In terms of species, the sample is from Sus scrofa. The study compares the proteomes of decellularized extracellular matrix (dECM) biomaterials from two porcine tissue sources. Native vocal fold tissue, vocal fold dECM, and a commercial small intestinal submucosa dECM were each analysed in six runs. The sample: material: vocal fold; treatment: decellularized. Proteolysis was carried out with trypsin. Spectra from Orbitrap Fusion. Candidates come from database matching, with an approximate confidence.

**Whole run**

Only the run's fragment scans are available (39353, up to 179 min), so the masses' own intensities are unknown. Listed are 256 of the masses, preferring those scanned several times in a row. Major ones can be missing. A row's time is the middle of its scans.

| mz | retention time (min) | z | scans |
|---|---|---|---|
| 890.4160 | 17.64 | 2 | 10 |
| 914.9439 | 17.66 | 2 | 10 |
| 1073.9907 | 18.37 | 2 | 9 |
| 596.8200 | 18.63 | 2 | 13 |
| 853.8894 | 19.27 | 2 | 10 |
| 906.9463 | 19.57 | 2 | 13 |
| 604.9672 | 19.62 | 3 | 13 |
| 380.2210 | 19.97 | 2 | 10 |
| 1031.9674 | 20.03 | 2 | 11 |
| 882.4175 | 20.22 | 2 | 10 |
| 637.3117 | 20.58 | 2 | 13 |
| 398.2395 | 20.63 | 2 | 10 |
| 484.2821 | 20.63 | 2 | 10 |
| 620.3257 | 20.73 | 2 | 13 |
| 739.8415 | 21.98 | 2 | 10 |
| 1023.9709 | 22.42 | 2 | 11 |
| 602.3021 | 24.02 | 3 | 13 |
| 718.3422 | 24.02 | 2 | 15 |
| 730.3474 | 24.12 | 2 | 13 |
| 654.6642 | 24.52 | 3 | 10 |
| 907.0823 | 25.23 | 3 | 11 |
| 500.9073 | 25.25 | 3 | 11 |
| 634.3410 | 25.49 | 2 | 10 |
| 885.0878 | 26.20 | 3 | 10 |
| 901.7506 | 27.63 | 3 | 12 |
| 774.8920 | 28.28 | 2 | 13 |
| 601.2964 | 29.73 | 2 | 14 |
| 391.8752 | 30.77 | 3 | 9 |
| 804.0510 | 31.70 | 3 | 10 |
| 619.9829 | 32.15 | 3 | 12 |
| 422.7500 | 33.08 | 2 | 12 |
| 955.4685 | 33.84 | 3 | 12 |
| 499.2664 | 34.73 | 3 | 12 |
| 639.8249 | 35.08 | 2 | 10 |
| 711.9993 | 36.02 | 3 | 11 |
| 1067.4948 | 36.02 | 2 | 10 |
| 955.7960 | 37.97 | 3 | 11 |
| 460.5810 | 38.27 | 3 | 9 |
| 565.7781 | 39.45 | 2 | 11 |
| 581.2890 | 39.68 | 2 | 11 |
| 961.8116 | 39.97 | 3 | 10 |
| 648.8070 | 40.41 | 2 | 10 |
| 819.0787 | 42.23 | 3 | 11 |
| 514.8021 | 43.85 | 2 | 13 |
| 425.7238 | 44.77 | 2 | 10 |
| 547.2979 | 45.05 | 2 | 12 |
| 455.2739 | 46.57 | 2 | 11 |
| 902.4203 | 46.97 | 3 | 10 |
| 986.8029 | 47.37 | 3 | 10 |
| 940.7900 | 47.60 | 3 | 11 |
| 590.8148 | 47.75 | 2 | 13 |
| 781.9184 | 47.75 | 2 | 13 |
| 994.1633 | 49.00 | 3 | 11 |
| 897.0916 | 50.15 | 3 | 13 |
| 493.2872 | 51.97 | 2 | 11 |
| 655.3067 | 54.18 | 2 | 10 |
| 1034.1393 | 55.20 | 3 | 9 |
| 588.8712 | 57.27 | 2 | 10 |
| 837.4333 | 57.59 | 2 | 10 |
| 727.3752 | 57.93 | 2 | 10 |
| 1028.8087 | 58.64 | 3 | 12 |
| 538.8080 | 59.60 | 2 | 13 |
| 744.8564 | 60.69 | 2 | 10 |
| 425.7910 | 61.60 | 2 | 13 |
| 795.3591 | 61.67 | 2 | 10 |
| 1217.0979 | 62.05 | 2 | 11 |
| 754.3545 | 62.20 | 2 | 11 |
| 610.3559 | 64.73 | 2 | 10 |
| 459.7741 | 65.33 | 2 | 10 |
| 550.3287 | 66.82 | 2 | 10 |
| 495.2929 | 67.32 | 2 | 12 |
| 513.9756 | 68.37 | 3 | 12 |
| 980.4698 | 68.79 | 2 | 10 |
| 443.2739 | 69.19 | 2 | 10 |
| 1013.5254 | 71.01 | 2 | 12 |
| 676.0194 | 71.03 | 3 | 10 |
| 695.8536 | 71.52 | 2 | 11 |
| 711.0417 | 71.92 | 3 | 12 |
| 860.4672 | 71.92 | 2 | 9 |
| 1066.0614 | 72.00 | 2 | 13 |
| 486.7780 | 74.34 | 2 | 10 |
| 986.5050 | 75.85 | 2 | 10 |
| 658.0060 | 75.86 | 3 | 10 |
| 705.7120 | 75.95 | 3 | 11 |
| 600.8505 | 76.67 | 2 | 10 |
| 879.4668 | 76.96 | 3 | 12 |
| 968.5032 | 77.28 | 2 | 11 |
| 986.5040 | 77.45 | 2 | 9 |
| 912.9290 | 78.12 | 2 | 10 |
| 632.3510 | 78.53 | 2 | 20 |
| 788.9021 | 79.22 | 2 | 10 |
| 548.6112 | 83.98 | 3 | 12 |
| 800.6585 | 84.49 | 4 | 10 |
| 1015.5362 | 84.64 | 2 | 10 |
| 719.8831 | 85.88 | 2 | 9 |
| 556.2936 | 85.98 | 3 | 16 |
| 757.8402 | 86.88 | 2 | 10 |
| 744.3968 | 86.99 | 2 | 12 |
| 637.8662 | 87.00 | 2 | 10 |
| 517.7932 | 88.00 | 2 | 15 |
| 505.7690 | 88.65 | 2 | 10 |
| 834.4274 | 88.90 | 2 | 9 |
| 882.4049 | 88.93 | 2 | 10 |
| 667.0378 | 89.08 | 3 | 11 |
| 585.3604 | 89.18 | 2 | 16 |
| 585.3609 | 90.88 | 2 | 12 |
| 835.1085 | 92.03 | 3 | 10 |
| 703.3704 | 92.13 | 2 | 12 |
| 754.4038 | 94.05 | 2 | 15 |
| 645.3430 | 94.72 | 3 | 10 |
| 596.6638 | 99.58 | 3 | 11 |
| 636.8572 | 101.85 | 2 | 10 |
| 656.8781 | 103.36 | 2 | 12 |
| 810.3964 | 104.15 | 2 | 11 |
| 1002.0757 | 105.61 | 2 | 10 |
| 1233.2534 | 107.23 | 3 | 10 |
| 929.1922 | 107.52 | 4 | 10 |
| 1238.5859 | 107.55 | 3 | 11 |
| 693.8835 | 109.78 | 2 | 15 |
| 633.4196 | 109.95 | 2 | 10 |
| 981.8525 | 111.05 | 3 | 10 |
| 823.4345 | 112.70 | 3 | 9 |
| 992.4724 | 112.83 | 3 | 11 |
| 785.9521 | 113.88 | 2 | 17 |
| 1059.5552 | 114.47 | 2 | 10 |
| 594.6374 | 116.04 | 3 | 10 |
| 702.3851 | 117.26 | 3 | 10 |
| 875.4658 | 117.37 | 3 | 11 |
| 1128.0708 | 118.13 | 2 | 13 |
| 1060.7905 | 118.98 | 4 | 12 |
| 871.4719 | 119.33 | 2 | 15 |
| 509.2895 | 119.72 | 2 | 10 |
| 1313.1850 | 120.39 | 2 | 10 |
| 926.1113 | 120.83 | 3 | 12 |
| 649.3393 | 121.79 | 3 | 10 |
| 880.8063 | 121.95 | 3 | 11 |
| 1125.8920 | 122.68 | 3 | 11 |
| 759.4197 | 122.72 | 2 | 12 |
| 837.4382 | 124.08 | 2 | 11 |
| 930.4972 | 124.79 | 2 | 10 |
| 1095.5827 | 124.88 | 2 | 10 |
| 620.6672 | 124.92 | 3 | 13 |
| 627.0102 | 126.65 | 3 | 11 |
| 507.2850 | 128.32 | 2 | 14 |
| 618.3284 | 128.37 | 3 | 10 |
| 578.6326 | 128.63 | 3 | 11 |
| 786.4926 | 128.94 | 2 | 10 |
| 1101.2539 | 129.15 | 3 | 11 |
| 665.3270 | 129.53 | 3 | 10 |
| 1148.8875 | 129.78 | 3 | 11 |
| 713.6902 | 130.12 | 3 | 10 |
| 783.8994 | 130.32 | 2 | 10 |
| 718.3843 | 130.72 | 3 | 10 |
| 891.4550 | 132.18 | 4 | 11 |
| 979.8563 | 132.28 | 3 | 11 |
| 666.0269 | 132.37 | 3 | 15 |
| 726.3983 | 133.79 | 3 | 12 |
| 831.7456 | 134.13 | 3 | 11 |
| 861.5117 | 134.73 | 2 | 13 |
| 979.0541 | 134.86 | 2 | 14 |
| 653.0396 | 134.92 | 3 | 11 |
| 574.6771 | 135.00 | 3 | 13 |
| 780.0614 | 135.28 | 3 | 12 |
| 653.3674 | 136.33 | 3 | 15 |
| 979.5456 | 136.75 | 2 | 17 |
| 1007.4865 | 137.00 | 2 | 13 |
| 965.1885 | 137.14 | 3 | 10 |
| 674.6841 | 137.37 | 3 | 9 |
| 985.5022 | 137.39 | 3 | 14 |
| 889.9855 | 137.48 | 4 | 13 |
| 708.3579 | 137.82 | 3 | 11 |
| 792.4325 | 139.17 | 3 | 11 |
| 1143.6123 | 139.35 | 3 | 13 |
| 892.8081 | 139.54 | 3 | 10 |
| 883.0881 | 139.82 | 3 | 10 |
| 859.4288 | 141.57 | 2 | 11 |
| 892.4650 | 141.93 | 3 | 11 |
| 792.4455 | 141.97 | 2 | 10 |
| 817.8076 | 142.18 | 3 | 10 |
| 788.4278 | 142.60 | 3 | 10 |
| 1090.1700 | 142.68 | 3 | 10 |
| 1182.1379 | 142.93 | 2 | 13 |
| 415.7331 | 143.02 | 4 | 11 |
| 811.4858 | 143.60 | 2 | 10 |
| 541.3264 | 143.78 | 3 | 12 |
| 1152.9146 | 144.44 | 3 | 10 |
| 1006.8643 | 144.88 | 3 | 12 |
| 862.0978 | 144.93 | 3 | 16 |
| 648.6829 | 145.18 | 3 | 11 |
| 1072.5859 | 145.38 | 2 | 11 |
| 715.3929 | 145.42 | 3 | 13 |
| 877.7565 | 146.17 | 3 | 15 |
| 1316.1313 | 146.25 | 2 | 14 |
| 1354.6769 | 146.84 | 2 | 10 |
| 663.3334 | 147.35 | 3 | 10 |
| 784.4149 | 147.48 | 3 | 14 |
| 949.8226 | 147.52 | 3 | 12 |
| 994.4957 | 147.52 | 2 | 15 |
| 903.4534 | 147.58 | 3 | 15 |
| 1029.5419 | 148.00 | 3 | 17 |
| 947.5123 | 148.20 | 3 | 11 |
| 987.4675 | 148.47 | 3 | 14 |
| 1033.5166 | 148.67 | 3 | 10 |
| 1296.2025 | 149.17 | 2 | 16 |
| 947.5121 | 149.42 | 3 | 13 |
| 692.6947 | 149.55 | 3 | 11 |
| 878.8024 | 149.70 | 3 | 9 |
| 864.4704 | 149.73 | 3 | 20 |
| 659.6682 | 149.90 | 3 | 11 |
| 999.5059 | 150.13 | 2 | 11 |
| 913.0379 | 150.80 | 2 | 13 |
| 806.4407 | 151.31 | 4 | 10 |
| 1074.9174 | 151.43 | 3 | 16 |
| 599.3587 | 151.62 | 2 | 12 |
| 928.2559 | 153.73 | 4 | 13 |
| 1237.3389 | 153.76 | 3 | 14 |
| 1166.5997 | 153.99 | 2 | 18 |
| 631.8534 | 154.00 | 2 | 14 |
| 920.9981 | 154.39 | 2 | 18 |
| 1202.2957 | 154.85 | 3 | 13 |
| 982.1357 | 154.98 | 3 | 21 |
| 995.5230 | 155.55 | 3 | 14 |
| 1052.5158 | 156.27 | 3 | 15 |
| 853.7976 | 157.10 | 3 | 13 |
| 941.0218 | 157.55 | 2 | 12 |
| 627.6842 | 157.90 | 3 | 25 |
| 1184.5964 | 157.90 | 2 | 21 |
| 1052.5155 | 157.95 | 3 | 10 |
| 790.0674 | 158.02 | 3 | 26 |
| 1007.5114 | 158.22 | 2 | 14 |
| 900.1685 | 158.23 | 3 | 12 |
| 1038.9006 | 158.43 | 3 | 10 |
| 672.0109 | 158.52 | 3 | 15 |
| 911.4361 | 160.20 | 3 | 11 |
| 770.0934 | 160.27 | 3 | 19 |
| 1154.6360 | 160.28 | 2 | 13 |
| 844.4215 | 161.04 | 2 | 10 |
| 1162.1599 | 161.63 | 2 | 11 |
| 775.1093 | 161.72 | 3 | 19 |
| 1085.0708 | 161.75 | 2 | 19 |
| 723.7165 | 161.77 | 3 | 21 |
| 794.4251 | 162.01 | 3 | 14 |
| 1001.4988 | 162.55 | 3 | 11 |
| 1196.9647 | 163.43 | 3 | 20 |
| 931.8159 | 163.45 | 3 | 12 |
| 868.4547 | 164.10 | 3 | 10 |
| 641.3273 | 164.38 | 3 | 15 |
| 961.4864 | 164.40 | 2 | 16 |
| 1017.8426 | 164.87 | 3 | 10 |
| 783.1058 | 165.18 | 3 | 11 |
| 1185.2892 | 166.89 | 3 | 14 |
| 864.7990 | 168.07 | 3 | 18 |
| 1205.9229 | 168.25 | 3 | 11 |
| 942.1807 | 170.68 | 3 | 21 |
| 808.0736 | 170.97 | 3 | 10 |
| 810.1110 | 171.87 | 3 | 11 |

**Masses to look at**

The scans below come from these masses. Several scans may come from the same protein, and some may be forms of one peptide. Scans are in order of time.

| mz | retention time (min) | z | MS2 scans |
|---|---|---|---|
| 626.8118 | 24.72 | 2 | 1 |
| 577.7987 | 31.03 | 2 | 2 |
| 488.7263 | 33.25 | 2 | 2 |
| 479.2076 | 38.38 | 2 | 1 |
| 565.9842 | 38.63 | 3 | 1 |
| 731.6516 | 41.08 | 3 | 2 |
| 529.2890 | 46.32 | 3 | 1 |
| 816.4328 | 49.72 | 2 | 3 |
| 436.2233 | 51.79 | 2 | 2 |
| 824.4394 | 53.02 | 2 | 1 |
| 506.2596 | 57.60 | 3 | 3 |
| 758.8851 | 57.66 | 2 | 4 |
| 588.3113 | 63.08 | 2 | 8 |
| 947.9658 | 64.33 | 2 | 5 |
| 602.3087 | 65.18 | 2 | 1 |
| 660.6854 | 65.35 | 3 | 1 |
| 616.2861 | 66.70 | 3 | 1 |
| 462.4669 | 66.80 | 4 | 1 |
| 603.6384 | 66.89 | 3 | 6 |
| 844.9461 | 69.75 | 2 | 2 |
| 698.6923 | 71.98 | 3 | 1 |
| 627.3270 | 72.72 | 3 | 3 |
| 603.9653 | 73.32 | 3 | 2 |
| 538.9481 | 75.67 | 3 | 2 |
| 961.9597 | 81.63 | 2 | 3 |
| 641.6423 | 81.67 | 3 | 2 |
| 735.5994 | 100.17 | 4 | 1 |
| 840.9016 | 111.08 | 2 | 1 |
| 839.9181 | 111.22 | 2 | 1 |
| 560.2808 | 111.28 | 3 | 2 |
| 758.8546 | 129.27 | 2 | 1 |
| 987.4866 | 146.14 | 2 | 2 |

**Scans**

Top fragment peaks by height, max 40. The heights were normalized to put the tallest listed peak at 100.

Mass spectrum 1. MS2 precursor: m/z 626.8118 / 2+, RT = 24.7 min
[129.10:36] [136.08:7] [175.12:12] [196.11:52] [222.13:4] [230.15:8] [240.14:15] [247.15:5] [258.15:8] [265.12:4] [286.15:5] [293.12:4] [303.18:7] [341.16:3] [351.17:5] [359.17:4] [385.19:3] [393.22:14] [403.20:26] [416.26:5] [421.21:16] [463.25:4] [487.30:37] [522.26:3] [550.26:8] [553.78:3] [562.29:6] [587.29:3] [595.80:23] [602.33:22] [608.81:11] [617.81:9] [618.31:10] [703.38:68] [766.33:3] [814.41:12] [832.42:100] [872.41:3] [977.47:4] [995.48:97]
Possible peptides: {"(+27.99)-TKYETDAIQR": "85%"}
From: Myosin-1 (MYH1, Q9TV61) (or a close relative)
Matched peaks:
ion	m/z
imm Y	136.08
y1	175.12
a2	230.15
b2-H2O	240.14
b2	258.15
int YE-CO	265.12
y2-NH3	286.15
int YE	293.12
y2	303.18
a3	393.22
b3-H2O	403.20
y3	416.26
b3	421.21
y4	487.30
a4	522.26
b4	550.26
y9-NH3^2+	553.78
y9^2+	562.29
y5	602.33
p-H2O^2+	617.81
p-H2O^2+ iso1	618.31
y6	703.38
b6	766.33
y7-H2O	814.41
y7	832.42
y8-H2O	977.47
y8	995.48

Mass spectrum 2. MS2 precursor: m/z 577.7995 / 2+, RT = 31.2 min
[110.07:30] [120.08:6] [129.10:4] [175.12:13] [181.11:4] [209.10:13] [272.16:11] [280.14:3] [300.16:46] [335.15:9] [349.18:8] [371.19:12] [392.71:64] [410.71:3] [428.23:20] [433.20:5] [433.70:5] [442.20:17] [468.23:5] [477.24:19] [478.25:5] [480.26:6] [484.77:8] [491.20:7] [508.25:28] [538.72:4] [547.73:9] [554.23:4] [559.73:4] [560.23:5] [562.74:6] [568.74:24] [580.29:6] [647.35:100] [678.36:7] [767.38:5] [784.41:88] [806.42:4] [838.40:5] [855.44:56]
Possible peptides: {"(+27.99)-SALAHAVQSSR": "85%", "S(+27.99)ALAHAVQSSR": "5%"}
Localization is not certain.
From: Myosin-1 (MYH1, Q9TV61) (or a close relative)
Matched peaks, taking the likeliest candidate:
ion	m/z
imm H	110.07
y1	175.12
int AH-CO	181.11
int AH	209.10
a3	272.16
int AHA	280.14
b3	300.16
y3	349.18
b4	371.19
y7^2+	392.71
y8^2+	428.23
y4	477.24
a5	480.26
y9^2+	484.77
b5	508.25
y6	647.35
b7	678.36
y7-NH3	767.38
y7	784.41
b8	806.42
y8	855.44

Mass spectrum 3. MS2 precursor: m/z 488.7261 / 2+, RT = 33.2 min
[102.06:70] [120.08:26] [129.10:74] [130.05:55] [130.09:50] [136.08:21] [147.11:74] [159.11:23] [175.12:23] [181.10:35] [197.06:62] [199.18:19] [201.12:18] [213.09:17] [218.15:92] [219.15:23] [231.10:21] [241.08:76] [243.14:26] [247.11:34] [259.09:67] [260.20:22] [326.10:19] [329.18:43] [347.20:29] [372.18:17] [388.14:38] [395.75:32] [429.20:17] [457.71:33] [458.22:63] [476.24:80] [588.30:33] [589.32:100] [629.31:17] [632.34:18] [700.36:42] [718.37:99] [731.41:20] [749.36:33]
Possible peptides: {"(+27.99)-TEELEEAK": "90%"}
From: Myosin-1 (MYH1, Q9TV61) (or a close relative)
Matched peaks:
ion	m/z
a1	102.06
y1-H2O	129.10
b1	130.05
y1-NH3	130.09
y1	147.11
y2-NH3	201.12
y2	218.15
a2	231.10
b2-H2O	241.08
int EL	243.14
b2	259.09
y3-H2O	329.18
y3	347.20
int EEL	372.18
b3	388.14
y4	476.24
y5	589.32
y6-H2O	700.36
y6	718.37

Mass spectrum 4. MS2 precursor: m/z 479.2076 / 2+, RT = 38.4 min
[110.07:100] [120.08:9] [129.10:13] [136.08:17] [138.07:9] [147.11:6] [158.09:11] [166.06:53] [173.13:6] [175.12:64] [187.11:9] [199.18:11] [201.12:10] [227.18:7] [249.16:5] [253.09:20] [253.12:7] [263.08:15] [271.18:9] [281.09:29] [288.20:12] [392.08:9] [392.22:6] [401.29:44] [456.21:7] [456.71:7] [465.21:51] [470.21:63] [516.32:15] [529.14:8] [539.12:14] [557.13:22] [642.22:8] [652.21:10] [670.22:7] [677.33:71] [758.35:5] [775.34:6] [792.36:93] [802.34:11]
Possible peptides: {"(+27.99)-HDC(+58.01)DLLR": "90%"}
From: Myosin-1 (MYH1, Q9TV61) (or a close relative)
Matched peaks:
ion	m/z
imm H	110.07
a1	138.07
y1-NH3	158.09
b1	166.06
y1	175.12
int LL-CO	199.18
int LL	227.18
a2	253.09
b2-H2O	263.08
y2-NH3	271.18
b2	281.09
y2	288.20
int DC(+58.01)D	392.08
y3	401.29
p-H2O^2+	470.21
y4	516.32
a4	529.14
b4-H2O	539.12
b4	557.13
a5	642.22
b5-H2O	652.21
b5	670.22
y5	677.33
y6-NH3	775.34
y6	792.36

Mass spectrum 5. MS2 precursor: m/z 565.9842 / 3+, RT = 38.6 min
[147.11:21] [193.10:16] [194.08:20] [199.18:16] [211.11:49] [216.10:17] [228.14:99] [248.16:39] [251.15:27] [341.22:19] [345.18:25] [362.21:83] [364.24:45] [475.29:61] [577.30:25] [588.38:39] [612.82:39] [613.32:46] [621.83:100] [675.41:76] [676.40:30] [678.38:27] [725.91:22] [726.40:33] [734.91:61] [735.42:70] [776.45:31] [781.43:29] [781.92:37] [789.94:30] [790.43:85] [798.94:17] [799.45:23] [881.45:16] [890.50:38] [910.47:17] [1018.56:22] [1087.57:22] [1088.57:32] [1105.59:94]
Possible peptides: {"VQLLHSQNTSLINTK": "99%"}
From: a variant or close relative of Myosin-1 (MYH1, Q9TV61)
Matched peaks:
ion	m/z
y1	147.11
b2-NH3	211.11
int SQ	216.10
b2	228.14
y2	248.16
int LH	251.15
b3	341.22
y3-NH3	345.18
y3	362.21
int LLH	364.24
y4	475.29
y5	588.38
y11-H2O^2+	612.82
y11-NH3^2+	613.32
y11^2+	621.83
y6	675.41
y12^2+	678.38
y13-H2O^2+	725.91
y13-NH3^2+	726.40
y13^2+	734.91
y13^2+ iso1	735.42
y7	776.45
y14-H2O^2+	789.94
y14-NH3^2+	790.43
y14^2+	798.94
y14^2+ iso1	799.45
y8	890.50
y9	1018.56
y10-H2O	1087.57
y10-NH3	1088.57
y10	1105.59

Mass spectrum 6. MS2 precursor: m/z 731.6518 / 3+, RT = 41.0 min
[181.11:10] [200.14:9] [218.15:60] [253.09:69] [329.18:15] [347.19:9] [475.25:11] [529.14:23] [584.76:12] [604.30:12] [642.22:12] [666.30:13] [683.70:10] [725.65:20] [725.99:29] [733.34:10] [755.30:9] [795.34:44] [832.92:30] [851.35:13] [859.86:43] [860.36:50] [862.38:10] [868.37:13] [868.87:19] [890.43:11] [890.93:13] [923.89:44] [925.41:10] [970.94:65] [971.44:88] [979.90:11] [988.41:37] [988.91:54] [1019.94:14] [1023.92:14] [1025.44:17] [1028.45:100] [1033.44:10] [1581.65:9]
Possible peptides: {"HDC(+58.01)DLLREQYEEEQEAK": "99%"}
From: Myosin-1 (MYH1, Q9TV61) (or a close relative)
Matched peaks:
ion	m/z
y2-H2O	200.14
y2	218.15
b2	253.09
y3-H2O	329.18
y3	347.19
y4	475.25
b4	529.14
b9^2+	584.76
y5	604.30
b5	642.22
b10^2+	666.30
p-H2O^3+	725.65
p-NH3^3+	725.99
y6	733.34
b6	755.30
b12^2+	795.34
y13^2+	832.92
b13^2+	859.86
b13^2+ iso1	860.36
y7	862.38
y14^2+	890.43
y14^2+ iso1	890.93
b14^2+	923.89
y15^2+	970.94
y15^2+ iso1	971.44
b15-NH3^2+	979.90
b15^2+	988.41
b15^2+ iso1	988.91
y16-NH3^2+	1019.94
b16^2+	1023.92
y8	1025.44
y16^2+	1028.45

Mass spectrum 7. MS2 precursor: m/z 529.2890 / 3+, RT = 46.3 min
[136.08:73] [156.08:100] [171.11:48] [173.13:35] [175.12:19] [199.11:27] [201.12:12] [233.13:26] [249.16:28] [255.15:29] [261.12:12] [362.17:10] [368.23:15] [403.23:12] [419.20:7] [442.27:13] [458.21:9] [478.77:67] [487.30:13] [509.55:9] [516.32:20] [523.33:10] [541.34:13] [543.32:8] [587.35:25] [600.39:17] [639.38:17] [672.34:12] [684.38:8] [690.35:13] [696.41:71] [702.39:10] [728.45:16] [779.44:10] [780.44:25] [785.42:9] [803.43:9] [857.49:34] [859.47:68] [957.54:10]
Possible peptides: {"SNEGLKEQLAIVER": "90%"}
From: a variant or close relative of Myosin-1 (MYH1, Q9TV61)
Matched peaks:
ion	m/z
y1	175.12
y3	403.23
y4	516.32
y9^2+	543.32
y5	587.35
y12-NH3^2+	684.38
y8	957.54

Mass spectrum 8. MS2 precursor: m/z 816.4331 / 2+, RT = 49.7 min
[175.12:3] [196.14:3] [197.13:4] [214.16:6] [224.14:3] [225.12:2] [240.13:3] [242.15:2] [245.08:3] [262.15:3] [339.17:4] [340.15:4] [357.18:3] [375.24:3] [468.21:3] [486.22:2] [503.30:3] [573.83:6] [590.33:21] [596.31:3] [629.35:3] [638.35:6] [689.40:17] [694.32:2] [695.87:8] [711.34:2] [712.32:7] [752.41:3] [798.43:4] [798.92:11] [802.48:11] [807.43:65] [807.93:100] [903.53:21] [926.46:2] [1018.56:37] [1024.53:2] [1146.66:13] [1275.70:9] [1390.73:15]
Possible peptides: {"QLDEKDTLVSQLSR": "99%"}
From: Myosin-1 (MYH1, Q9TV61)
Matched peaks:
ion	m/z
y1	175.12
a2	214.16
b2-H2O	224.14
b2-NH3	225.12
b2	242.15
int DE	245.08
y2	262.15
b3-H2O	339.17
b3-NH3	340.15
b3	357.18
y3	375.24
b4-H2O	468.21
b4	486.22
y4	503.30
y10^2+	573.83
y5	590.33
b5-H2O	596.31
y11-H2O^2+	629.35
y11^2+	638.35
y6	689.40
y12^2+	695.87
b6-H2O	711.34
b6-NH3	712.32
y13^2+	752.41
y7	802.48
p-H2O^2+	807.43
p-NH3^2+	807.93
y8	903.53
b8-NH3	926.46
y9	1018.56
b9-H2O	1024.53
y10	1146.66
y11	1275.70
y12	1390.73

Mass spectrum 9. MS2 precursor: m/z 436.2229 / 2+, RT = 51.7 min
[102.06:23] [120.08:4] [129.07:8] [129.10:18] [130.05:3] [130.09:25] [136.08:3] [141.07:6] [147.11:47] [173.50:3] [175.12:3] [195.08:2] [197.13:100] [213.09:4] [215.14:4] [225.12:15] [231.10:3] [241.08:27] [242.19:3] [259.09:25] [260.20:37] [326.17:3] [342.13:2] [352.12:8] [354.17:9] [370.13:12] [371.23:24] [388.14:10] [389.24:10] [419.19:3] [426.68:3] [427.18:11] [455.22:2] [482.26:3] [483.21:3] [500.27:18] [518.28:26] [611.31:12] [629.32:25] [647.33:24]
Possible peptides: {"(-17.03)-QLEEEIK": "98%"}
From: Myosin-1 (MYH1, Q9TV61) (or a close relative)
Matched peaks:
ion	m/z
imm E	102.06
y1-H2O	129.10
y1-NH3	130.09
y1	147.11
a2	197.13
b2	225.12
int EE-CO	231.10
int EE-H2O	241.08
y2-H2O	242.19
int EE	259.09
y2	260.20
a3	326.17
b3	354.17
int EEE-H2O	370.13
y3-H2O	371.23
int EEE	388.14
y3	389.24
a4	455.22
b4	483.21
y4-H2O	500.27
y4	518.28
y5-H2O	629.32
y5	647.33

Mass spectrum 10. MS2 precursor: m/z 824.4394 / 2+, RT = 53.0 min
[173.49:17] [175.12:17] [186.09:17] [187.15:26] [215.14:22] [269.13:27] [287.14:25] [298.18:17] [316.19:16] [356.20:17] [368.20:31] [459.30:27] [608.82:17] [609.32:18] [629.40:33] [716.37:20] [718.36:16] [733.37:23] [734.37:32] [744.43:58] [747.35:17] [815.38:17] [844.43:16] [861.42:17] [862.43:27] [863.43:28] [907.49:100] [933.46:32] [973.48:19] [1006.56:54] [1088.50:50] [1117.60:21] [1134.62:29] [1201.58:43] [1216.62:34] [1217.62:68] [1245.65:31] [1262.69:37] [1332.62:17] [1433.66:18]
Possible peptides: {"GQTVQQVYN(+0.98)AVGALAK": "99%"}
From: Myosin-1 (MYH1, Q9TV61) (or a close relative)
Matched peaks:
ion	m/z
b2	186.09
b3-H2O	269.13
b3	287.14
b4-H2O	368.20
y5	459.30
y7	629.40
y8	744.43
y9	907.49
y10	1006.56
y11-NH3	1117.60
y11	1134.62
y12-NH3	1245.65
y12	1262.69

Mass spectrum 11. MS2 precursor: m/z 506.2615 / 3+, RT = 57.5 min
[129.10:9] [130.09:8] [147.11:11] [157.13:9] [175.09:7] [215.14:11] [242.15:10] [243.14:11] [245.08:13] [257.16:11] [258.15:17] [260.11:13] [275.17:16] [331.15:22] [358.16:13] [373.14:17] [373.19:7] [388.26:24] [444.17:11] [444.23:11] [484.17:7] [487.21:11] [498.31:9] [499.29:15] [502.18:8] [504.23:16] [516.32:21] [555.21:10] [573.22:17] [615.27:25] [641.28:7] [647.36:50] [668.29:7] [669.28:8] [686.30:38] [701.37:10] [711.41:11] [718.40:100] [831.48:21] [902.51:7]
Possible peptides: {"IEDEQALAMQLQK": "99%"}
From: Myosin-1 (MYH1, Q9TV61) (or a close relative)
Matched peaks:
ion	m/z
y1-H2O	129.10
y1-NH3	130.09
y1	147.11
a2	215.14
int QL	242.15
b2	243.14
int ED	245.08
y2-H2O	257.16
y2-NH3	258.15
int MQ	260.11
y2	275.17
int AMQ	331.15
b3	358.16
int DEQ	373.14
int MQL	373.19
y3	388.26
int DEQA	444.17
int LAMQ	444.23
b4	487.21
y4-H2O	498.31
y4-NH3	499.29
int EDEQ	502.18
y4	516.32
b5	615.27
y5	647.36
b6-H2O	668.29
b6-NH3	669.28
b6	686.30
y6-NH3	701.37
y6	718.40
y7	831.48
y8	902.51

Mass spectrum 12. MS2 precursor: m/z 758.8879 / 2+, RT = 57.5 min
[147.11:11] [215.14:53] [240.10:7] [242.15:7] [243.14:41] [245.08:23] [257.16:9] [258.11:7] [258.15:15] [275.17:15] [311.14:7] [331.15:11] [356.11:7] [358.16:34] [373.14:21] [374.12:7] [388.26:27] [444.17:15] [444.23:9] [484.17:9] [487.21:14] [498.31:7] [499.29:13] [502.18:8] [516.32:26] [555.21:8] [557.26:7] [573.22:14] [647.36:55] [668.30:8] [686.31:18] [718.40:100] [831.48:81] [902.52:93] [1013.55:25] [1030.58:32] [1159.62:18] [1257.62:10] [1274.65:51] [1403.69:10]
The same neutral mass as scan 11, in a different charge state and at about the same time. Recurring here: that scan's y1, y2, y3, y4, y5, y6, y7 and y8.
Possible peptides: {"IEDEQALAMQLQK": "99%"}
From: Myosin-1 (MYH1, Q9TV61) (or a close relative)
Matched peaks:
ion	m/z
y1	147.11
a2	215.14
int EQ-H2O	240.10
int QL	242.15
b2	243.14
int ED	245.08
y2-H2O	257.16
int EQ	258.11
y2-NH3	258.15
y2	275.17
int AMQ	331.15
int EDE-H2O	356.11
b3	358.16
int DEQ	373.14
int EDE	374.12
y3	388.26
int DEQA	444.17
int LAMQ	444.23
b4	487.21
y4-H2O	498.31
y4-NH3	499.29
int EDEQ	502.18
y4	516.32
y5	647.36
b6-H2O	668.30
b6	686.31
y6	718.40
y7	831.48
y8	902.52
y9-NH3	1013.55
y9	1030.58
y10	1159.62
y11-NH3	1257.62
y11	1274.65
y12	1403.69

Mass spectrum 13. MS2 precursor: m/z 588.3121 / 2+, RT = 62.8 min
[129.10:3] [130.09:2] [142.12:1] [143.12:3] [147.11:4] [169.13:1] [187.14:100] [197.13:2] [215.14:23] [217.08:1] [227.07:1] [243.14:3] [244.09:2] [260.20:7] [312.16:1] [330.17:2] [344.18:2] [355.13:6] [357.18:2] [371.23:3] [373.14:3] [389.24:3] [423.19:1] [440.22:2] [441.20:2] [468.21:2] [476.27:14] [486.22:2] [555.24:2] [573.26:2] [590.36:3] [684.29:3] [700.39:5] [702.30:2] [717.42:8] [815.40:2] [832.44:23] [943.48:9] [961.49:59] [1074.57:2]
Possible peptides: {"TLEDQLSELK": "99%"}
From: Myosin-1 (MYH1, Q9TV61) (or a close relative)
Matched peaks:
ion	m/z
y1-H2O	129.10
y1-NH3	130.09
y1	147.11
a2	187.14
b2-H2O	197.13
b2	215.14
int SE	217.08
int LE	243.14
int DQ	244.09
y2	260.20
int LSE-H2O	312.16
int LSE	330.17
b3	344.18
int EDQ-H2O	355.13
int DQL	357.18
y3-H2O	371.23
int EDQ	373.14
y3	389.24
b4-H2O	441.20
y4	476.27
int LEDQ	486.22
y6-NH3	700.39
y6	717.42
y7	832.44
y8-H2O	943.48
y8	961.49
y9	1074.57

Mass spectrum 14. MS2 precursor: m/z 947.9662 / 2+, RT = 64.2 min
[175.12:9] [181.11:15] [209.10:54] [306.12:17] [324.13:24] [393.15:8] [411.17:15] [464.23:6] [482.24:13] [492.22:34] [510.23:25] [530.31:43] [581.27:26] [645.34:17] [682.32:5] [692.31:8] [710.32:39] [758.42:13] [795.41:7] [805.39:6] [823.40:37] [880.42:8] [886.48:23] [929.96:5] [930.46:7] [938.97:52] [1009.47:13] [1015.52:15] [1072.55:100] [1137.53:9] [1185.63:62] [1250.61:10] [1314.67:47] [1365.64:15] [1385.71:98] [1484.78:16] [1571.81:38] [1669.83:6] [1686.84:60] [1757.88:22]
Possible peptides: {"HADSVAELGEQIDNLQR": "99%"}
From: Myosin-1 (MYH1, Q9TV61) (or a close relative)
Matched peaks:
ion	m/z
y1	175.12
a2	181.11
b2	209.10
b3-H2O	306.12
b3	324.13
b4-H2O	393.15
b4	411.17
a5	482.24
b5-H2O	492.22
b5	510.23
y4	530.31
b6	581.27
y5	645.34
a7	682.32
b7-H2O	692.31
b7	710.32
y6	758.42
a8	795.41
b8-H2O	805.39
b8	823.40
b9	880.42
y7	886.48
p-H2O^2+	938.97
b10	1009.47
y8	1015.52
y9	1072.55
b11	1137.53
y10	1185.63
b12	1250.61
y11	1314.67
b13	1365.64
y12	1385.71
y13	1484.78
y14	1571.81
y15-NH3	1669.83
y15	1686.84
y16	1757.88

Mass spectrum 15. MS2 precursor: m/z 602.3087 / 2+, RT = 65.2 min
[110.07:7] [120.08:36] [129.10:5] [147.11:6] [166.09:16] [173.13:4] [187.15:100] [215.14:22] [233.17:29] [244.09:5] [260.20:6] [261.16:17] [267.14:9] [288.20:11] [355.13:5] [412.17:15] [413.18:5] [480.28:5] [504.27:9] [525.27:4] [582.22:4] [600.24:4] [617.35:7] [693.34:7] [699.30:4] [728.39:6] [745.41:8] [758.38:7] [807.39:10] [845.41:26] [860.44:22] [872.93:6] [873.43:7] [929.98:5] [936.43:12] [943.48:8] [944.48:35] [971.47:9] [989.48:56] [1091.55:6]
Compared with scan 13, this peptide measures about 27.99 Da heavier. The peaks in common include that scan's b2, y1 and y2. Shifted by that mass: scan 13's y4 to 504.27, y6 to 745.41, y7 to 860.44, y8 to 989.48.
Possible peptides: {"TLEDQLS(+27.99)ELK": "90%"}
From: Myosin-1 (MYH1, Q9TV61) (or a close relative)
Matched peaks:
ion	m/z
y1-H2O	129.10
y1	147.11
a2	187.15
b2	215.14
int DQ	244.09
y2	260.20
y4	504.27
y5	617.35
y6-NH3	728.39
y6	745.41
y7	860.44
y8-H2O	971.47
y8	989.48

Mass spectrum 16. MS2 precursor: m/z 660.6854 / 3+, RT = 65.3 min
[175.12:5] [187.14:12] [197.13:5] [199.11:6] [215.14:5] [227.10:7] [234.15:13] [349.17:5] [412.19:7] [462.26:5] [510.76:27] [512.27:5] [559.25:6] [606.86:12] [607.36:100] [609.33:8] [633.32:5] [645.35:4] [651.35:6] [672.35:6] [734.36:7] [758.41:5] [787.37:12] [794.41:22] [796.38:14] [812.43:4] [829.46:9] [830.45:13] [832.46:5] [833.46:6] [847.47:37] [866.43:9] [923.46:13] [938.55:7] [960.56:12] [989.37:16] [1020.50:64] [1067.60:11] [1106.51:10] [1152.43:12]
Possible peptides: {"YKVLNASAIPEGQFIDSK": "90%"}
From: Myosin-1 (MYH1, Q9TV61) (or a close relative)
Matched peaks:
ion	m/z
int PE-CO	199.11
int PE	227.10
y2	234.15
y3	349.17
int PEGQ	412.19
y4	462.26
y9^2+	510.76
int PEGQF	559.25
y5	609.33
y7	794.41
b8-H2O	829.46
b8	847.47
y8	923.46
b9	960.56
y9	1020.50

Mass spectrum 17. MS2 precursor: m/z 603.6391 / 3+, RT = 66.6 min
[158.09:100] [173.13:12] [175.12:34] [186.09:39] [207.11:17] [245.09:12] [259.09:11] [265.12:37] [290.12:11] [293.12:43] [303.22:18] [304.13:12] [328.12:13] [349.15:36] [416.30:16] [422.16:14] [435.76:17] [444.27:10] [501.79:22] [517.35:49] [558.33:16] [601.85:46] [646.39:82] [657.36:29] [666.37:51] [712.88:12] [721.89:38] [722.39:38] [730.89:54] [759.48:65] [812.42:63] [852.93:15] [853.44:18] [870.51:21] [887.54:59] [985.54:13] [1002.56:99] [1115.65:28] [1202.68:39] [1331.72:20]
Possible peptides: {"NAYEESLDQLETLKR": "99%"}
From: Myosin-1 (MYH1, Q9TV61) (or a close relative)
Matched peaks:
ion	m/z
a2	158.09
y1	175.12
b2	186.09
int EE	259.09
int YE-CO	265.12
int YE	293.12
y2	303.22
b3	349.15
y3	416.30
int YEE	422.16
y7-NH3^2+	435.76
y7^2+	444.27
y8^2+	501.79
y4	517.35
y9^2+	558.33
y10^2+	601.85
y5	646.39
y11-H2O^2+	657.36
y11^2+	666.37
y12-H2O^2+	721.89
y12-H2O^2+ iso1	722.39
y12^2+	730.89
y6	759.48
y13^2+	812.42
y7-NH3	870.51
y7	887.54
y8-NH3	985.54
y8	1002.56
y9	1115.65
y10	1202.68
y11	1331.72

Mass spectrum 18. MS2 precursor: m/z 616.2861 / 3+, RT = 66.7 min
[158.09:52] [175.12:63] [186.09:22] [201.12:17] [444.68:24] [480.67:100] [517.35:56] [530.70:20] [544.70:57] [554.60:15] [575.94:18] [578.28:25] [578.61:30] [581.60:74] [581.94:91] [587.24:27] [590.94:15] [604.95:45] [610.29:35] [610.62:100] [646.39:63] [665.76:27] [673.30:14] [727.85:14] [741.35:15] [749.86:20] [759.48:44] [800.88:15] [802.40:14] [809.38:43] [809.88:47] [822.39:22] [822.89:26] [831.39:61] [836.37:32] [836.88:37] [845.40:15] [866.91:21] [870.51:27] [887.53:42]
Against scan 17, the neutral mass is about 37.94 Da heavier. The peaks in common include scan 17's b2, y1, y4, y5, y6 and y7. Shifted by that mass, divided by the ion's charge: scan 17's y12^2+ to 749.86, y13^2+ to 831.39.
Possible peptides: {"NAYEESLDQLETLKR with a calcium ion in place of two protons (+37.947 Da); the site is not settled": "90%"}
From: Myosin-1 (MYH1, Q9TV61) (or a close relative)
Matched peaks:
ion	m/z
a2	158.09
y1	175.12
b2	186.09
int SL	201.12
y4	517.35
y13^3+	554.60
y14^3+	578.28
y14^3+ iso1	578.61
p-H2O^3+	610.29
p-NH3^3+	610.62
y5	646.39
y12-NH3^2+	741.35
y12^2+	749.86
y6	759.48
y13-H2O^2+	822.39
y13-NH3^2+	822.89
y13^2+	831.39
b14^2+	836.88
y14^2+	866.91
y7-NH3	870.51
y7	887.53

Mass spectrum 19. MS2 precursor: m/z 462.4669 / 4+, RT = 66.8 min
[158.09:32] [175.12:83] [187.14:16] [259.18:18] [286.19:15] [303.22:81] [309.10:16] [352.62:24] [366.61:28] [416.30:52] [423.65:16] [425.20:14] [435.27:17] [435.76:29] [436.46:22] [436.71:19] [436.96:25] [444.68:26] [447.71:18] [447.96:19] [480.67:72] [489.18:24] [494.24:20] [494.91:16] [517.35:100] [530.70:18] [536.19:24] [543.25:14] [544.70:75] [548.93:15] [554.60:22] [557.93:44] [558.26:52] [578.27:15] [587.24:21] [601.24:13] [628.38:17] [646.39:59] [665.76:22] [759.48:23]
Same neutral mass as scan 18, at another charge and at about the same time. A modification may sit on another residue here, which would move the fragments between the two sites. Recurring here: that scan's y1, y4, y5, y6, y13^3+ and y14^3+.
Possible peptides: {"NAYEESLDQLETLKR with a calcium ion in place of two protons (+37.947 Da) (unlocalised)": "90%"}
From: Myosin-1 (MYH1, Q9TV61) (or a close relative)
Matched peaks:
ion	m/z
a2	158.09
y1	175.12
y4^2+	259.18
y2-NH3	286.19
y2	303.22
y3	416.30
y7-H2O^2+	435.27
y7-NH3^2+	435.76
y4	517.35
y13^3+	554.60
y14^3+	578.27
y5-H2O	628.38
y5	646.39
y6	759.48

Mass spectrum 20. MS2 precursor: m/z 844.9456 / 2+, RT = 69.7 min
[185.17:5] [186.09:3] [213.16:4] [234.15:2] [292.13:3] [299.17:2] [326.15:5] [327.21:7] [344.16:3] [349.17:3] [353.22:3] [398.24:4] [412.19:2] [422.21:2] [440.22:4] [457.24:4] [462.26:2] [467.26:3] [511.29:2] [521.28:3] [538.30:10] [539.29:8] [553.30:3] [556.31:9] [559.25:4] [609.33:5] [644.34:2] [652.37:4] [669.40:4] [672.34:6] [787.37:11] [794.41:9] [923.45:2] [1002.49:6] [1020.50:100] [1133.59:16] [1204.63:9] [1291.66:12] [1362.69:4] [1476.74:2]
Against scan 16, this peptide measures about 291.16 Da lighter. Shared peaks include that scan's y2, y3, y4, y5, y7, y8 and y9. Moved by the same mass: scan 16's b8 to 556.31 (b6 here), b9 to 669.40 (b7 here).
Possible peptides: {"VLNASAIPEGQFIDSK": "99%"}
From: Myosin-1 (MYH1, Q9TV61) (or a close relative)
Matched peaks:
ion	m/z
a2	185.17
int NA	186.09
b2	213.16
y2	234.15
int LNA	299.17
b3	327.21
int NASA	344.16
y3	349.17
b4	398.24
int PEGQ	412.19
y4	462.26
b5-H2O	467.26
b6-H2O	538.30
b6-NH3	539.29
b6	556.31
int PEGQF	559.25
y5	609.33
b7-NH3	652.37
b7	669.40
int PEGQFI	672.34
y7	794.41
y8	923.45
y9-H2O	1002.49
y9	1020.50
y10	1133.59
y11	1204.63
y12	1291.66
y13	1362.69
y14	1476.74

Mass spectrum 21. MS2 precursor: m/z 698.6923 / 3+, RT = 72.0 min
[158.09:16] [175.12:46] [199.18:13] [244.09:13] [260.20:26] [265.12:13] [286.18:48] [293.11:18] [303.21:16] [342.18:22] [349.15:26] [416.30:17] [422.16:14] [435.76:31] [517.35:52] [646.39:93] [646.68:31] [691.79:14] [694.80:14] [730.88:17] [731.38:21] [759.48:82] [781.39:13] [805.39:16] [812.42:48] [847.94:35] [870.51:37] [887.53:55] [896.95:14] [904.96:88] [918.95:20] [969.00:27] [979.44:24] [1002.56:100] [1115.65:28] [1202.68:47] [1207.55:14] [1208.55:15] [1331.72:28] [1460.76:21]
Relative to scan 17, the neutral mass is about 285.16 Da heavier. The peaks in common include that scan's y6, y7, y8, y9, y10, y11, y12^2+ and y13^2+.
Possible peptides: {"VK(+58.01)NAYEESLDQLETLKR": "70%"}
From: Myosin-1 (MYH1, Q9TV61) (or a close relative), if the peptide is right
Matched peaks:
ion	m/z
y1-NH3	158.09
y1	175.12
int DQ	244.09
int YE-CO	265.12
b2	286.18
int YE	293.11
y2	303.21
int NAY	349.15
y3	416.30
int YEE	422.16
y7-NH3^2+	435.76
y4	517.35
y5	646.39
y12^2+	730.88
y12^2+ iso1	731.38
y6	759.48
y13^2+	812.42
y14^2+	847.94
y7-NH3	870.51
y7	887.53
y15^2+	904.96
b8	979.44
y8	1002.56
y9	1115.65
y10	1202.68
b10	1207.55
b10 iso1	1208.55
y11	1331.72
y12	1460.76

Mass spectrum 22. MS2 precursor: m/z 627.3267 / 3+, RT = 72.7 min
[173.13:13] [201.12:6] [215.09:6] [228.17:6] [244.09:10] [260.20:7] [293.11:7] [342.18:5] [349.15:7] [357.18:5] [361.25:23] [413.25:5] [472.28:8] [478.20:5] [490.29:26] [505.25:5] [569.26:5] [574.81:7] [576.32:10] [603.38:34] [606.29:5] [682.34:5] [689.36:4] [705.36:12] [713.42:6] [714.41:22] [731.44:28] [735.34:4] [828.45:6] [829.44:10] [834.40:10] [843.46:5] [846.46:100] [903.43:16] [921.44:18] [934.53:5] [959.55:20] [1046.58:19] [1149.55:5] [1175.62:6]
Possible peptides: {"VKNAYEESLDQLETLK": "99%"}
From: Myosin-1 (MYH1, Q9TV61) (or a close relative)
Matched peaks:
ion	m/z
int SL-CO	173.13
int SL	201.12
b2	228.17
int DQ	244.09
y2	260.20
int YE	293.11
int NAY	349.15
int LDQ	357.18
y3	361.25
b4	413.25
y4-H2O	472.28
int NAYE	478.20
y4	490.29
b5	576.32
y5	603.38
b6	705.36
y6-H2O	713.42
y6-NH3	714.41
y6	731.44
y7-H2O	828.45
y7-NH3	829.44
b7	834.40
y7	846.46
b8-H2O	903.43
b8	921.44
y8	959.55
y9	1046.58
b10	1149.55
y10	1175.62

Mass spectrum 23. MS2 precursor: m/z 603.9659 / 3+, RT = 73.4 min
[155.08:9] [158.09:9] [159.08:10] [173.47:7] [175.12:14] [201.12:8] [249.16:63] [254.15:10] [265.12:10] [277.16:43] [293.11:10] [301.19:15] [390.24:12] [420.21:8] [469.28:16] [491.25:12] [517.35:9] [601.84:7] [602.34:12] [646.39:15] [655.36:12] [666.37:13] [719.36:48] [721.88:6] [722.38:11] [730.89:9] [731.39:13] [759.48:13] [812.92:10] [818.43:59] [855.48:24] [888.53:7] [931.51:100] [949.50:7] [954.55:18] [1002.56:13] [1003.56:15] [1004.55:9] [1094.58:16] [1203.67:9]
Possible peptides: {"NAYEESLDQ(+0.98)LETLKR": "40%"}
From: Myosin-1 (MYH1, Q9TV61) (or a close relative), if the peptide is right
Matched peaks:
ion	m/z
a2	158.09
y1	175.12
y4	517.35
y10^2+	602.34
y5	646.39
y12-H2O^2+	722.38
y12^2+	731.39
y6	759.48
y13^2+	812.92
y7	888.53
y8	1003.56
y10	1203.67

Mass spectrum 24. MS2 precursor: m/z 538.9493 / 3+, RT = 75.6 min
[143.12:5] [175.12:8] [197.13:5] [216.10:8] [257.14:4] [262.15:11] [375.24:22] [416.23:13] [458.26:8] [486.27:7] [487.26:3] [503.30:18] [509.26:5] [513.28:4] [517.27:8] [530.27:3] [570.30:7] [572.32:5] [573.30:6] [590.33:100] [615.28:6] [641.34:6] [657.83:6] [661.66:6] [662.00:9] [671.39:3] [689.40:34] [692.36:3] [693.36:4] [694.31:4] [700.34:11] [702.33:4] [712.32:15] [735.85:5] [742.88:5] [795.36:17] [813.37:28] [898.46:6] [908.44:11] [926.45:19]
Compared with scan 8, the neutral mass is about 17.03 Da lighter. The peaks in common include scan 8's y1, y2, y3, y4, y5 and y6.
Possible peptides: {"(-17.03)-QLDEKDTLVSQLSR": "99%"}
From: Myosin-1 (MYH1, Q9TV61)
Matched peaks:
ion	m/z
y1	175.12
a2	197.13
int SQ	216.10
y2	262.15
y3	375.24
int KDTL	458.26
y4-NH3	486.27
y4	503.30
y5-H2O	572.32
y5-NH3	573.30
y5	590.33
y6-H2O	671.39
y6	689.40
b6-H2O	694.31
b6	712.32
b7-H2O	795.36
b7	813.37
a8	898.46
b8-H2O	908.44
b8	926.45

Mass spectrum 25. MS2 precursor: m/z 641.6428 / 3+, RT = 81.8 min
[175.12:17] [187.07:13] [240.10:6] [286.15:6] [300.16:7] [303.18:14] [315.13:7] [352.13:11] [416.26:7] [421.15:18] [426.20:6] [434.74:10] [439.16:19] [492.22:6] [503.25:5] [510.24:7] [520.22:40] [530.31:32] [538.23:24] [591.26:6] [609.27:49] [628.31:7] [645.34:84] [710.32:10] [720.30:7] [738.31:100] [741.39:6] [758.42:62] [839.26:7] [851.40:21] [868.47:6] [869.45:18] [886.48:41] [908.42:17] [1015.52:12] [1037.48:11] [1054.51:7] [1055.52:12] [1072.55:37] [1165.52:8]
Compared with scan 14, the neutral mass is about 27.99 Da heavier. Recurring here: that scan's y1, y4, y5, y6, y7, y8 and y9. Moved by the same mass: that scan's b3 to 352.13, b4 to 439.16, b5 to 538.23, b6 to 609.27, b7 to 738.31.
Possible peptides: {"(+27.99)-HADSVAELGEQIDNLQR": "85%"}
From: Myosin-1 (MYH1, Q9TV61) (or a close relative)
Matched peaks:
ion	m/z
y1	175.12
int AD	187.07
y2-NH3	286.15
int VAE	300.16
y2	303.18
int GEQ	315.13
b3	352.13
y3	416.26
b4-H2O	421.15
b8^2+	426.20
y7-H2O^2+	434.74
b4	439.16
a5	510.24
b5-H2O	520.22
y4	530.31
b5	538.23
b6-H2O	591.26
b6	609.27
y5-NH3	628.31
y5	645.34
a7	710.32
b7-H2O	720.30
b7	738.31
y6-NH3	741.39
y6	758.42
b8	851.40
y7-H2O	868.47
y7-NH3	869.45
y7	886.48
b9	908.42
y8	1015.52
y9-NH3	1055.52
y9	1072.55
b11	1165.52

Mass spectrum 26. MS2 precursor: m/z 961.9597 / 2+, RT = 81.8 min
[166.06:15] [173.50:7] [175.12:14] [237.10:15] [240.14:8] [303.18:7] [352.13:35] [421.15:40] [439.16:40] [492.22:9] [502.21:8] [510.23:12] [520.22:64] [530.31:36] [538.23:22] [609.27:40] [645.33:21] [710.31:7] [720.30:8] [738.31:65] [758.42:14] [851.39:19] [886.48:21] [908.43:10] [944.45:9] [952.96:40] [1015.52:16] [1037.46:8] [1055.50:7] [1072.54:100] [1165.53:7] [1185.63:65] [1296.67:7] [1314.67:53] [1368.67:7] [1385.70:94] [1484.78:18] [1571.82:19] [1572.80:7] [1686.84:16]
The same neutral mass as scan 25, at another charge and at about the same time. Recurring here: that scan's y1, y2, y4, y5, y6, y7, y8 and y9.
Possible peptides: {"(+27.99)-HADSVAELGEQIDNLQR": "90%"}
From: Myosin-1 (MYH1, Q9TV61) (or a close relative)
Matched peaks:
ion	m/z
b1	166.06
y1	175.12
b2	237.10
y2	303.18
b3	352.13
b4-H2O	421.15
b4	439.16
b10-H2O^2+	510.23
b5-H2O	520.22
y4	530.31
b5	538.23
b6	609.27
y5	645.33
a7	710.31
b7-H2O	720.30
b7	738.31
y6	758.42
b8	851.39
y7	886.48
p-H2O^2+	952.96
y8	1015.52
b10	1037.46
y9	1072.54
y10	1185.63
y11-H2O	1296.67
y11	1314.67
y12	1385.70
y13	1484.78
y14	1571.82
y15	1686.84

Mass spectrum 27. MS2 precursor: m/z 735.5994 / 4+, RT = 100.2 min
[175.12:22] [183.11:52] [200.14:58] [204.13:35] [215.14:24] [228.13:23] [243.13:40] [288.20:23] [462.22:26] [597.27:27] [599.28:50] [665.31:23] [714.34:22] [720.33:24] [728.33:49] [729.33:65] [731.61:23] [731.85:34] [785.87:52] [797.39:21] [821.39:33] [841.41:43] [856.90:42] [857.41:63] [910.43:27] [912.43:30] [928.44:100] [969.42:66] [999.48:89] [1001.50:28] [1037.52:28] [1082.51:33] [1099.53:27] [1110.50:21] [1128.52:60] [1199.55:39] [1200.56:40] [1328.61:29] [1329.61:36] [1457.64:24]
Possible peptides: {"QVEQEKS(+27.99)EIQAALEEAEASLEHEEGK": "70%", "QVEQEK(+27.99)SEIQAALEEAEASLEHEEGK": "10%", "(+27.99)-QVEQEKSEIQAALEEAEASLEHEEGK": "5%"}
Localization is not certain.
From: Myosin-1 (MYH1, Q9TV61) (or a close relative)
Matched peaks, taking the likeliest candidate:
ion	m/z
a2	200.14
y2	204.13
int EI-CO	215.14
b2	228.13
int EI	243.13
y4	462.22
y5	599.28
y13-H2O^2+	720.33
y6	728.33
y13^2+	729.33
y14^2+	785.87
b14-H2O^2+	797.39
y15^2+	821.39
y7	841.41
y16^2+	856.90
b7	857.41
y8-H2O	910.43
y17-NH3^2+	912.43
y8	928.44
b8-NH3	969.42
y9	999.48
b9-NH3	1082.51
b9	1099.53
y10-H2O	1110.50
y10	1128.52
y11	1199.55
y11 iso1	1200.56
y12	1328.61
y12 iso1	1329.61
y13	1457.64

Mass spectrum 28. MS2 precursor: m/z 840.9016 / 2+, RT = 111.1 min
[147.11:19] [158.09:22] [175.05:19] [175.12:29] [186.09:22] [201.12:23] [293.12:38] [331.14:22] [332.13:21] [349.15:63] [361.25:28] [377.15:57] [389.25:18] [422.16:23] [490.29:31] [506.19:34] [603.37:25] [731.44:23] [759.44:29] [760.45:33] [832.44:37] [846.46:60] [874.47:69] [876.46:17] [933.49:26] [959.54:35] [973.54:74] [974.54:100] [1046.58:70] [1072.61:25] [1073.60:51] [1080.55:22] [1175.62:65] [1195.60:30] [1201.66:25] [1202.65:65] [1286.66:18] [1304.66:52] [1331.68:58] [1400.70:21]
Compared with scan 22, the neutral mass is about 199.17 Da lighter. Shared peaks include that scan's y3, y4, y5, y6, y7, y8, y9 and y10. Shifted by that mass: scan 22's b5 to 377.15 (b3 here), b6 to 506.19 (b4 here).
Possible peptides: {"(+27.99)-NAYEESLDQLETLK": "80%"}
From: Myosin-1 (MYH1, Q9TV61) (or a close relative), if the peptide is right
Matched peaks:
ion	m/z
y1	147.11
a2	186.09
int SL	201.12
int YE	293.12
a3	349.15
y3	361.25
b3	377.15
int YEE	422.16
y4	490.29
b4	506.19
y5	603.37
y6	731.44
y7	846.46
y8	959.54
y9	1046.58
y10	1175.62
y11-H2O	1286.66
y11	1304.66

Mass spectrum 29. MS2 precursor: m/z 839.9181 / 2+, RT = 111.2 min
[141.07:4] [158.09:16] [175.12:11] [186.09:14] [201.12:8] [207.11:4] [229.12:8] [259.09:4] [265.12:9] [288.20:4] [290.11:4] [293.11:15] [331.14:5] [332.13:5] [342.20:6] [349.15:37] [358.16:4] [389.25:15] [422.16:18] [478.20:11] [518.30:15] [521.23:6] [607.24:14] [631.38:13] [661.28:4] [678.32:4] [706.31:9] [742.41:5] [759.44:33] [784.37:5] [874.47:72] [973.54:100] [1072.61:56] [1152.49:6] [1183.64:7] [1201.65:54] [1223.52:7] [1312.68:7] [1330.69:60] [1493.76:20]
Possible peptides: {"NAYEEVVDQLETLR": "99%"}
From: a variant or close relative of Myosin-1 (MYH1, Q9TV61)
Matched peaks:
ion	m/z
a2	158.09
y1	175.12
b2	186.09
int EV-CO	201.12
int EV	229.12
int EE	259.09
int YE-CO	265.12
y2	288.20
int YE	293.11
b3-H2O	331.14
b3-NH3	332.13
b3	349.15
int EEV	358.16
y3	389.25
int YEE	422.16
b4	478.20
y4	518.30
int YEEV	521.23
b5	607.24
y5	631.38
a6	678.32
b6	706.31
y6-NH3	742.41
y6	759.44
y7	874.47
y8	973.54
y9	1072.61
y10-H2O	1183.64
y10	1201.65
y11-H2O	1312.68
y11	1330.69
y12	1493.76

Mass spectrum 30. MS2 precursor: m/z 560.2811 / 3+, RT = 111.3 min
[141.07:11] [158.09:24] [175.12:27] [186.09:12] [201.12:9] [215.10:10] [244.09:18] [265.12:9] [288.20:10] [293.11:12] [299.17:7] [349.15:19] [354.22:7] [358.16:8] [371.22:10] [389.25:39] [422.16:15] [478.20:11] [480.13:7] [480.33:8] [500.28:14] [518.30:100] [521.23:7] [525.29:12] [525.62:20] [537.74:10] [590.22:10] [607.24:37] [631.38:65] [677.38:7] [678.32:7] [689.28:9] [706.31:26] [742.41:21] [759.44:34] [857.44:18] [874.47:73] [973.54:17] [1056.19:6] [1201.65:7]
The same neutral mass as scan 29, in a different charge state and at about the same time. The peaks in common include scan 29's y2, y3, y4, y5, y6, y7, y8 and y10.
Possible peptides: {"NAYEEVVDQLETLR": "99%"}
From: a variant or close relative of Myosin-1 (MYH1, Q9TV61)
Matched peaks:
ion	m/z
a2	158.09
y1	175.12
b2	186.09
int VD	215.10
int DQ	244.09
int YE-CO	265.12
y2	288.20
int YE	293.11
b3	349.15
int EEV	358.16
y6-H2O^2+	371.22
y3	389.25
int YEE	422.16
b4	478.20
y4-H2O	500.28
y4	518.30
int YEEV	521.23
b5-NH3	590.22
b5	607.24
y5	631.38
a6	678.32
b6-NH3	689.28
b6	706.31
y6-NH3	742.41
y6	759.44
y7-NH3	857.44
y7	874.47
y8	973.54
y10	1201.65

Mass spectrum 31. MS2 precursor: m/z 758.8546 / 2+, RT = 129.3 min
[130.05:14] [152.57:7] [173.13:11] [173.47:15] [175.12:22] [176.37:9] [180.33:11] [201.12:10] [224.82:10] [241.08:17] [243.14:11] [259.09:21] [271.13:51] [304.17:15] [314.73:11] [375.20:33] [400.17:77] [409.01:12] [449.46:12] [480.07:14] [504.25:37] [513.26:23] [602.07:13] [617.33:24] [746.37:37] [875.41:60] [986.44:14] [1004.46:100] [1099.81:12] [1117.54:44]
Possible peptides: {"(+27.99)-IEELEEEIEAER": "45%", "(+27.99)-IEELEEELEAER": "45%"}
These differ only by I and L, which have the same mass.
From: Myosin-1 (MYH1, Q9TV61) (or a close relative)
Matched peaks, taking the likeliest candidate:
ion	m/z
y1	175.12
int EE-H2O	241.08
a2	243.14
int EE	259.09
b2	271.13
y2	304.17
y3	375.20
b3	400.17
y4	504.25
b4	513.26
y5	617.33
y6	746.37
y7	875.41
y8-H2O	986.44
y8	1004.46
y9	1117.54

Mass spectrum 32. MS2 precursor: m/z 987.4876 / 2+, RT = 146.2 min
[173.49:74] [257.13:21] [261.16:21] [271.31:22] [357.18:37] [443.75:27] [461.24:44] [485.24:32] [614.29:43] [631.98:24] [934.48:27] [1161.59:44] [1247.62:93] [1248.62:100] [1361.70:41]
Possible peptides: {"N(+0.98)LQQEISDLTEQIAEGGK": "80%", "NLQ(+0.98)QEISDLTEQIAEGGK": "10%"}
Localization is not certain.
From: Myosin-1 (MYH1, Q9TV61) (or a close relative)
Matched peaks, taking the likeliest candidate:
ion	m/z
int QQ	257.13
y3	261.16
b3	357.18
y5	461.24
b4	485.24
b5	614.29
y12	1247.62
y12 iso1	1248.62

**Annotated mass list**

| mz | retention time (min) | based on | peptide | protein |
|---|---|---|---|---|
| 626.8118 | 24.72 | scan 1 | (+27.99)-TKYETDAIQR | MYH1 (or a close relative) |
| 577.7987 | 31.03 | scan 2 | (+27.99)-SALAHAVQSSR (site uncertain) | MYH1 (or a close relative) |
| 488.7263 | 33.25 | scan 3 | (+27.99)-TEELEEAK | MYH1 (or a close relative) |
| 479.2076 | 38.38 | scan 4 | (+27.99)-HDC(+58.01)DLLR | MYH1 (or a close relative) |
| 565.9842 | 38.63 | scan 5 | VQLLHSQNTSLINTK | a variant or close relative of MYH1 |
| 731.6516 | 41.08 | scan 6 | HDC(+58.01)DLLREQYEEEQEAK | MYH1 (or a close relative) |
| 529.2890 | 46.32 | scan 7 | SNEGLKEQLAIVER | a variant or close relative of MYH1 |
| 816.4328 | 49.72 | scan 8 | QLDEKDTLVSQLSR | MYH1 |
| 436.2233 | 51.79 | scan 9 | (-17.03)-QLEEEIK | MYH1 (or a close relative) |
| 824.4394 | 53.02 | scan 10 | GQTVQQVYN(+0.98)AVGALAK | MYH1 (or a close relative) |
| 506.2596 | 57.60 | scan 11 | IEDEQALAMQLQK | MYH1 (or a close relative) |
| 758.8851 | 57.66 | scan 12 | IEDEQALAMQLQK | MYH1 (or a close relative) |
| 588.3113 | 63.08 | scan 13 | TLEDQLSELK | MYH1 (or a close relative) |
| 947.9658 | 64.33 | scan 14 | HADSVAELGEQIDNLQR | MYH1 (or a close relative) |
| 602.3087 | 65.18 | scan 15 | TLEDQLS(+27.99)ELK | MYH1 (or a close relative) |
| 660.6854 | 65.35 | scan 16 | YKVLNASAIPEGQFIDSK | MYH1 (or a close relative) |
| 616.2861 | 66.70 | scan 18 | NAYEESLDQLETLKR plus a calcium ion in place of two protons (+37.947 Da), site not determined | MYH1 (or a close relative) |
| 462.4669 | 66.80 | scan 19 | NAYEESLDQLETLKR and a calcium ion in place of two protons (+37.947 Da), position not fixed by the fragments | MYH1 (or a close relative) |
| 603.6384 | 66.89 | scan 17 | NAYEESLDQLETLKR | MYH1 (or a close relative) |
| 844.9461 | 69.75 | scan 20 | VLNASAIPEGQFIDSK | MYH1 (or a close relative) |
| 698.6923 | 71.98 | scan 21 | VK(+58.01)NAYEESLDQLETLKR (uncertain) | MYH1 (or a close relative), if the peptide is right |
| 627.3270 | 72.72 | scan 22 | VKNAYEESLDQLETLK | MYH1 (or a close relative) |
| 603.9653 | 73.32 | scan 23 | NAYEESLDQ(+0.98)LETLKR (only a guess) | MYH1 (or a close relative), if the peptide is right |
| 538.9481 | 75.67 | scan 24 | (-17.03)-QLDEKDTLVSQLSR | MYH1 |
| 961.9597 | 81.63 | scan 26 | (+27.99)-HADSVAELGEQIDNLQR | MYH1 (or a close relative) |
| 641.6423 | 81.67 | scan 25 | (+27.99)-HADSVAELGEQIDNLQR | MYH1 (or a close relative) |
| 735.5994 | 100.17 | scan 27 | QVEQEKS(+27.99)EIQAALEEAEASLEHEEGK (site uncertain) | MYH1 (or a close relative) |
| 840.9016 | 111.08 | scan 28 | (+27.99)-NAYEESLDQLETLK (uncertain) | MYH1 (or a close relative), if the peptide is right |
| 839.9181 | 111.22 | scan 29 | NAYEEVVDQLETLR | a variant or close relative of MYH1 |
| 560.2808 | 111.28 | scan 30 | NAYEEVVDQLETLR | a variant or close relative of MYH1 |
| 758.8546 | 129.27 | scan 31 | (+27.99)-IEELEEEIEAER (I or L uncertain) | MYH1 (or a close relative) |
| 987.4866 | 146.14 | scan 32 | N(+0.98)LQQEISDLTEQIAEGGK (site uncertain) | MYH1 (or a close relative) |

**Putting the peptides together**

- Scans 1, 2, 3, 4, 5, 6, 7, 8, 9, 10, 11, 12, 13, 14, 15, 16, 17, 18, 19, 20, 22, 24, 25, 26, 27, 29, 30, 31 and 32: 21 peptides of Myosin-1 (MYH1, Q9TV61) or of its close relatives. Scans 21, 23 and 28 may belong here too.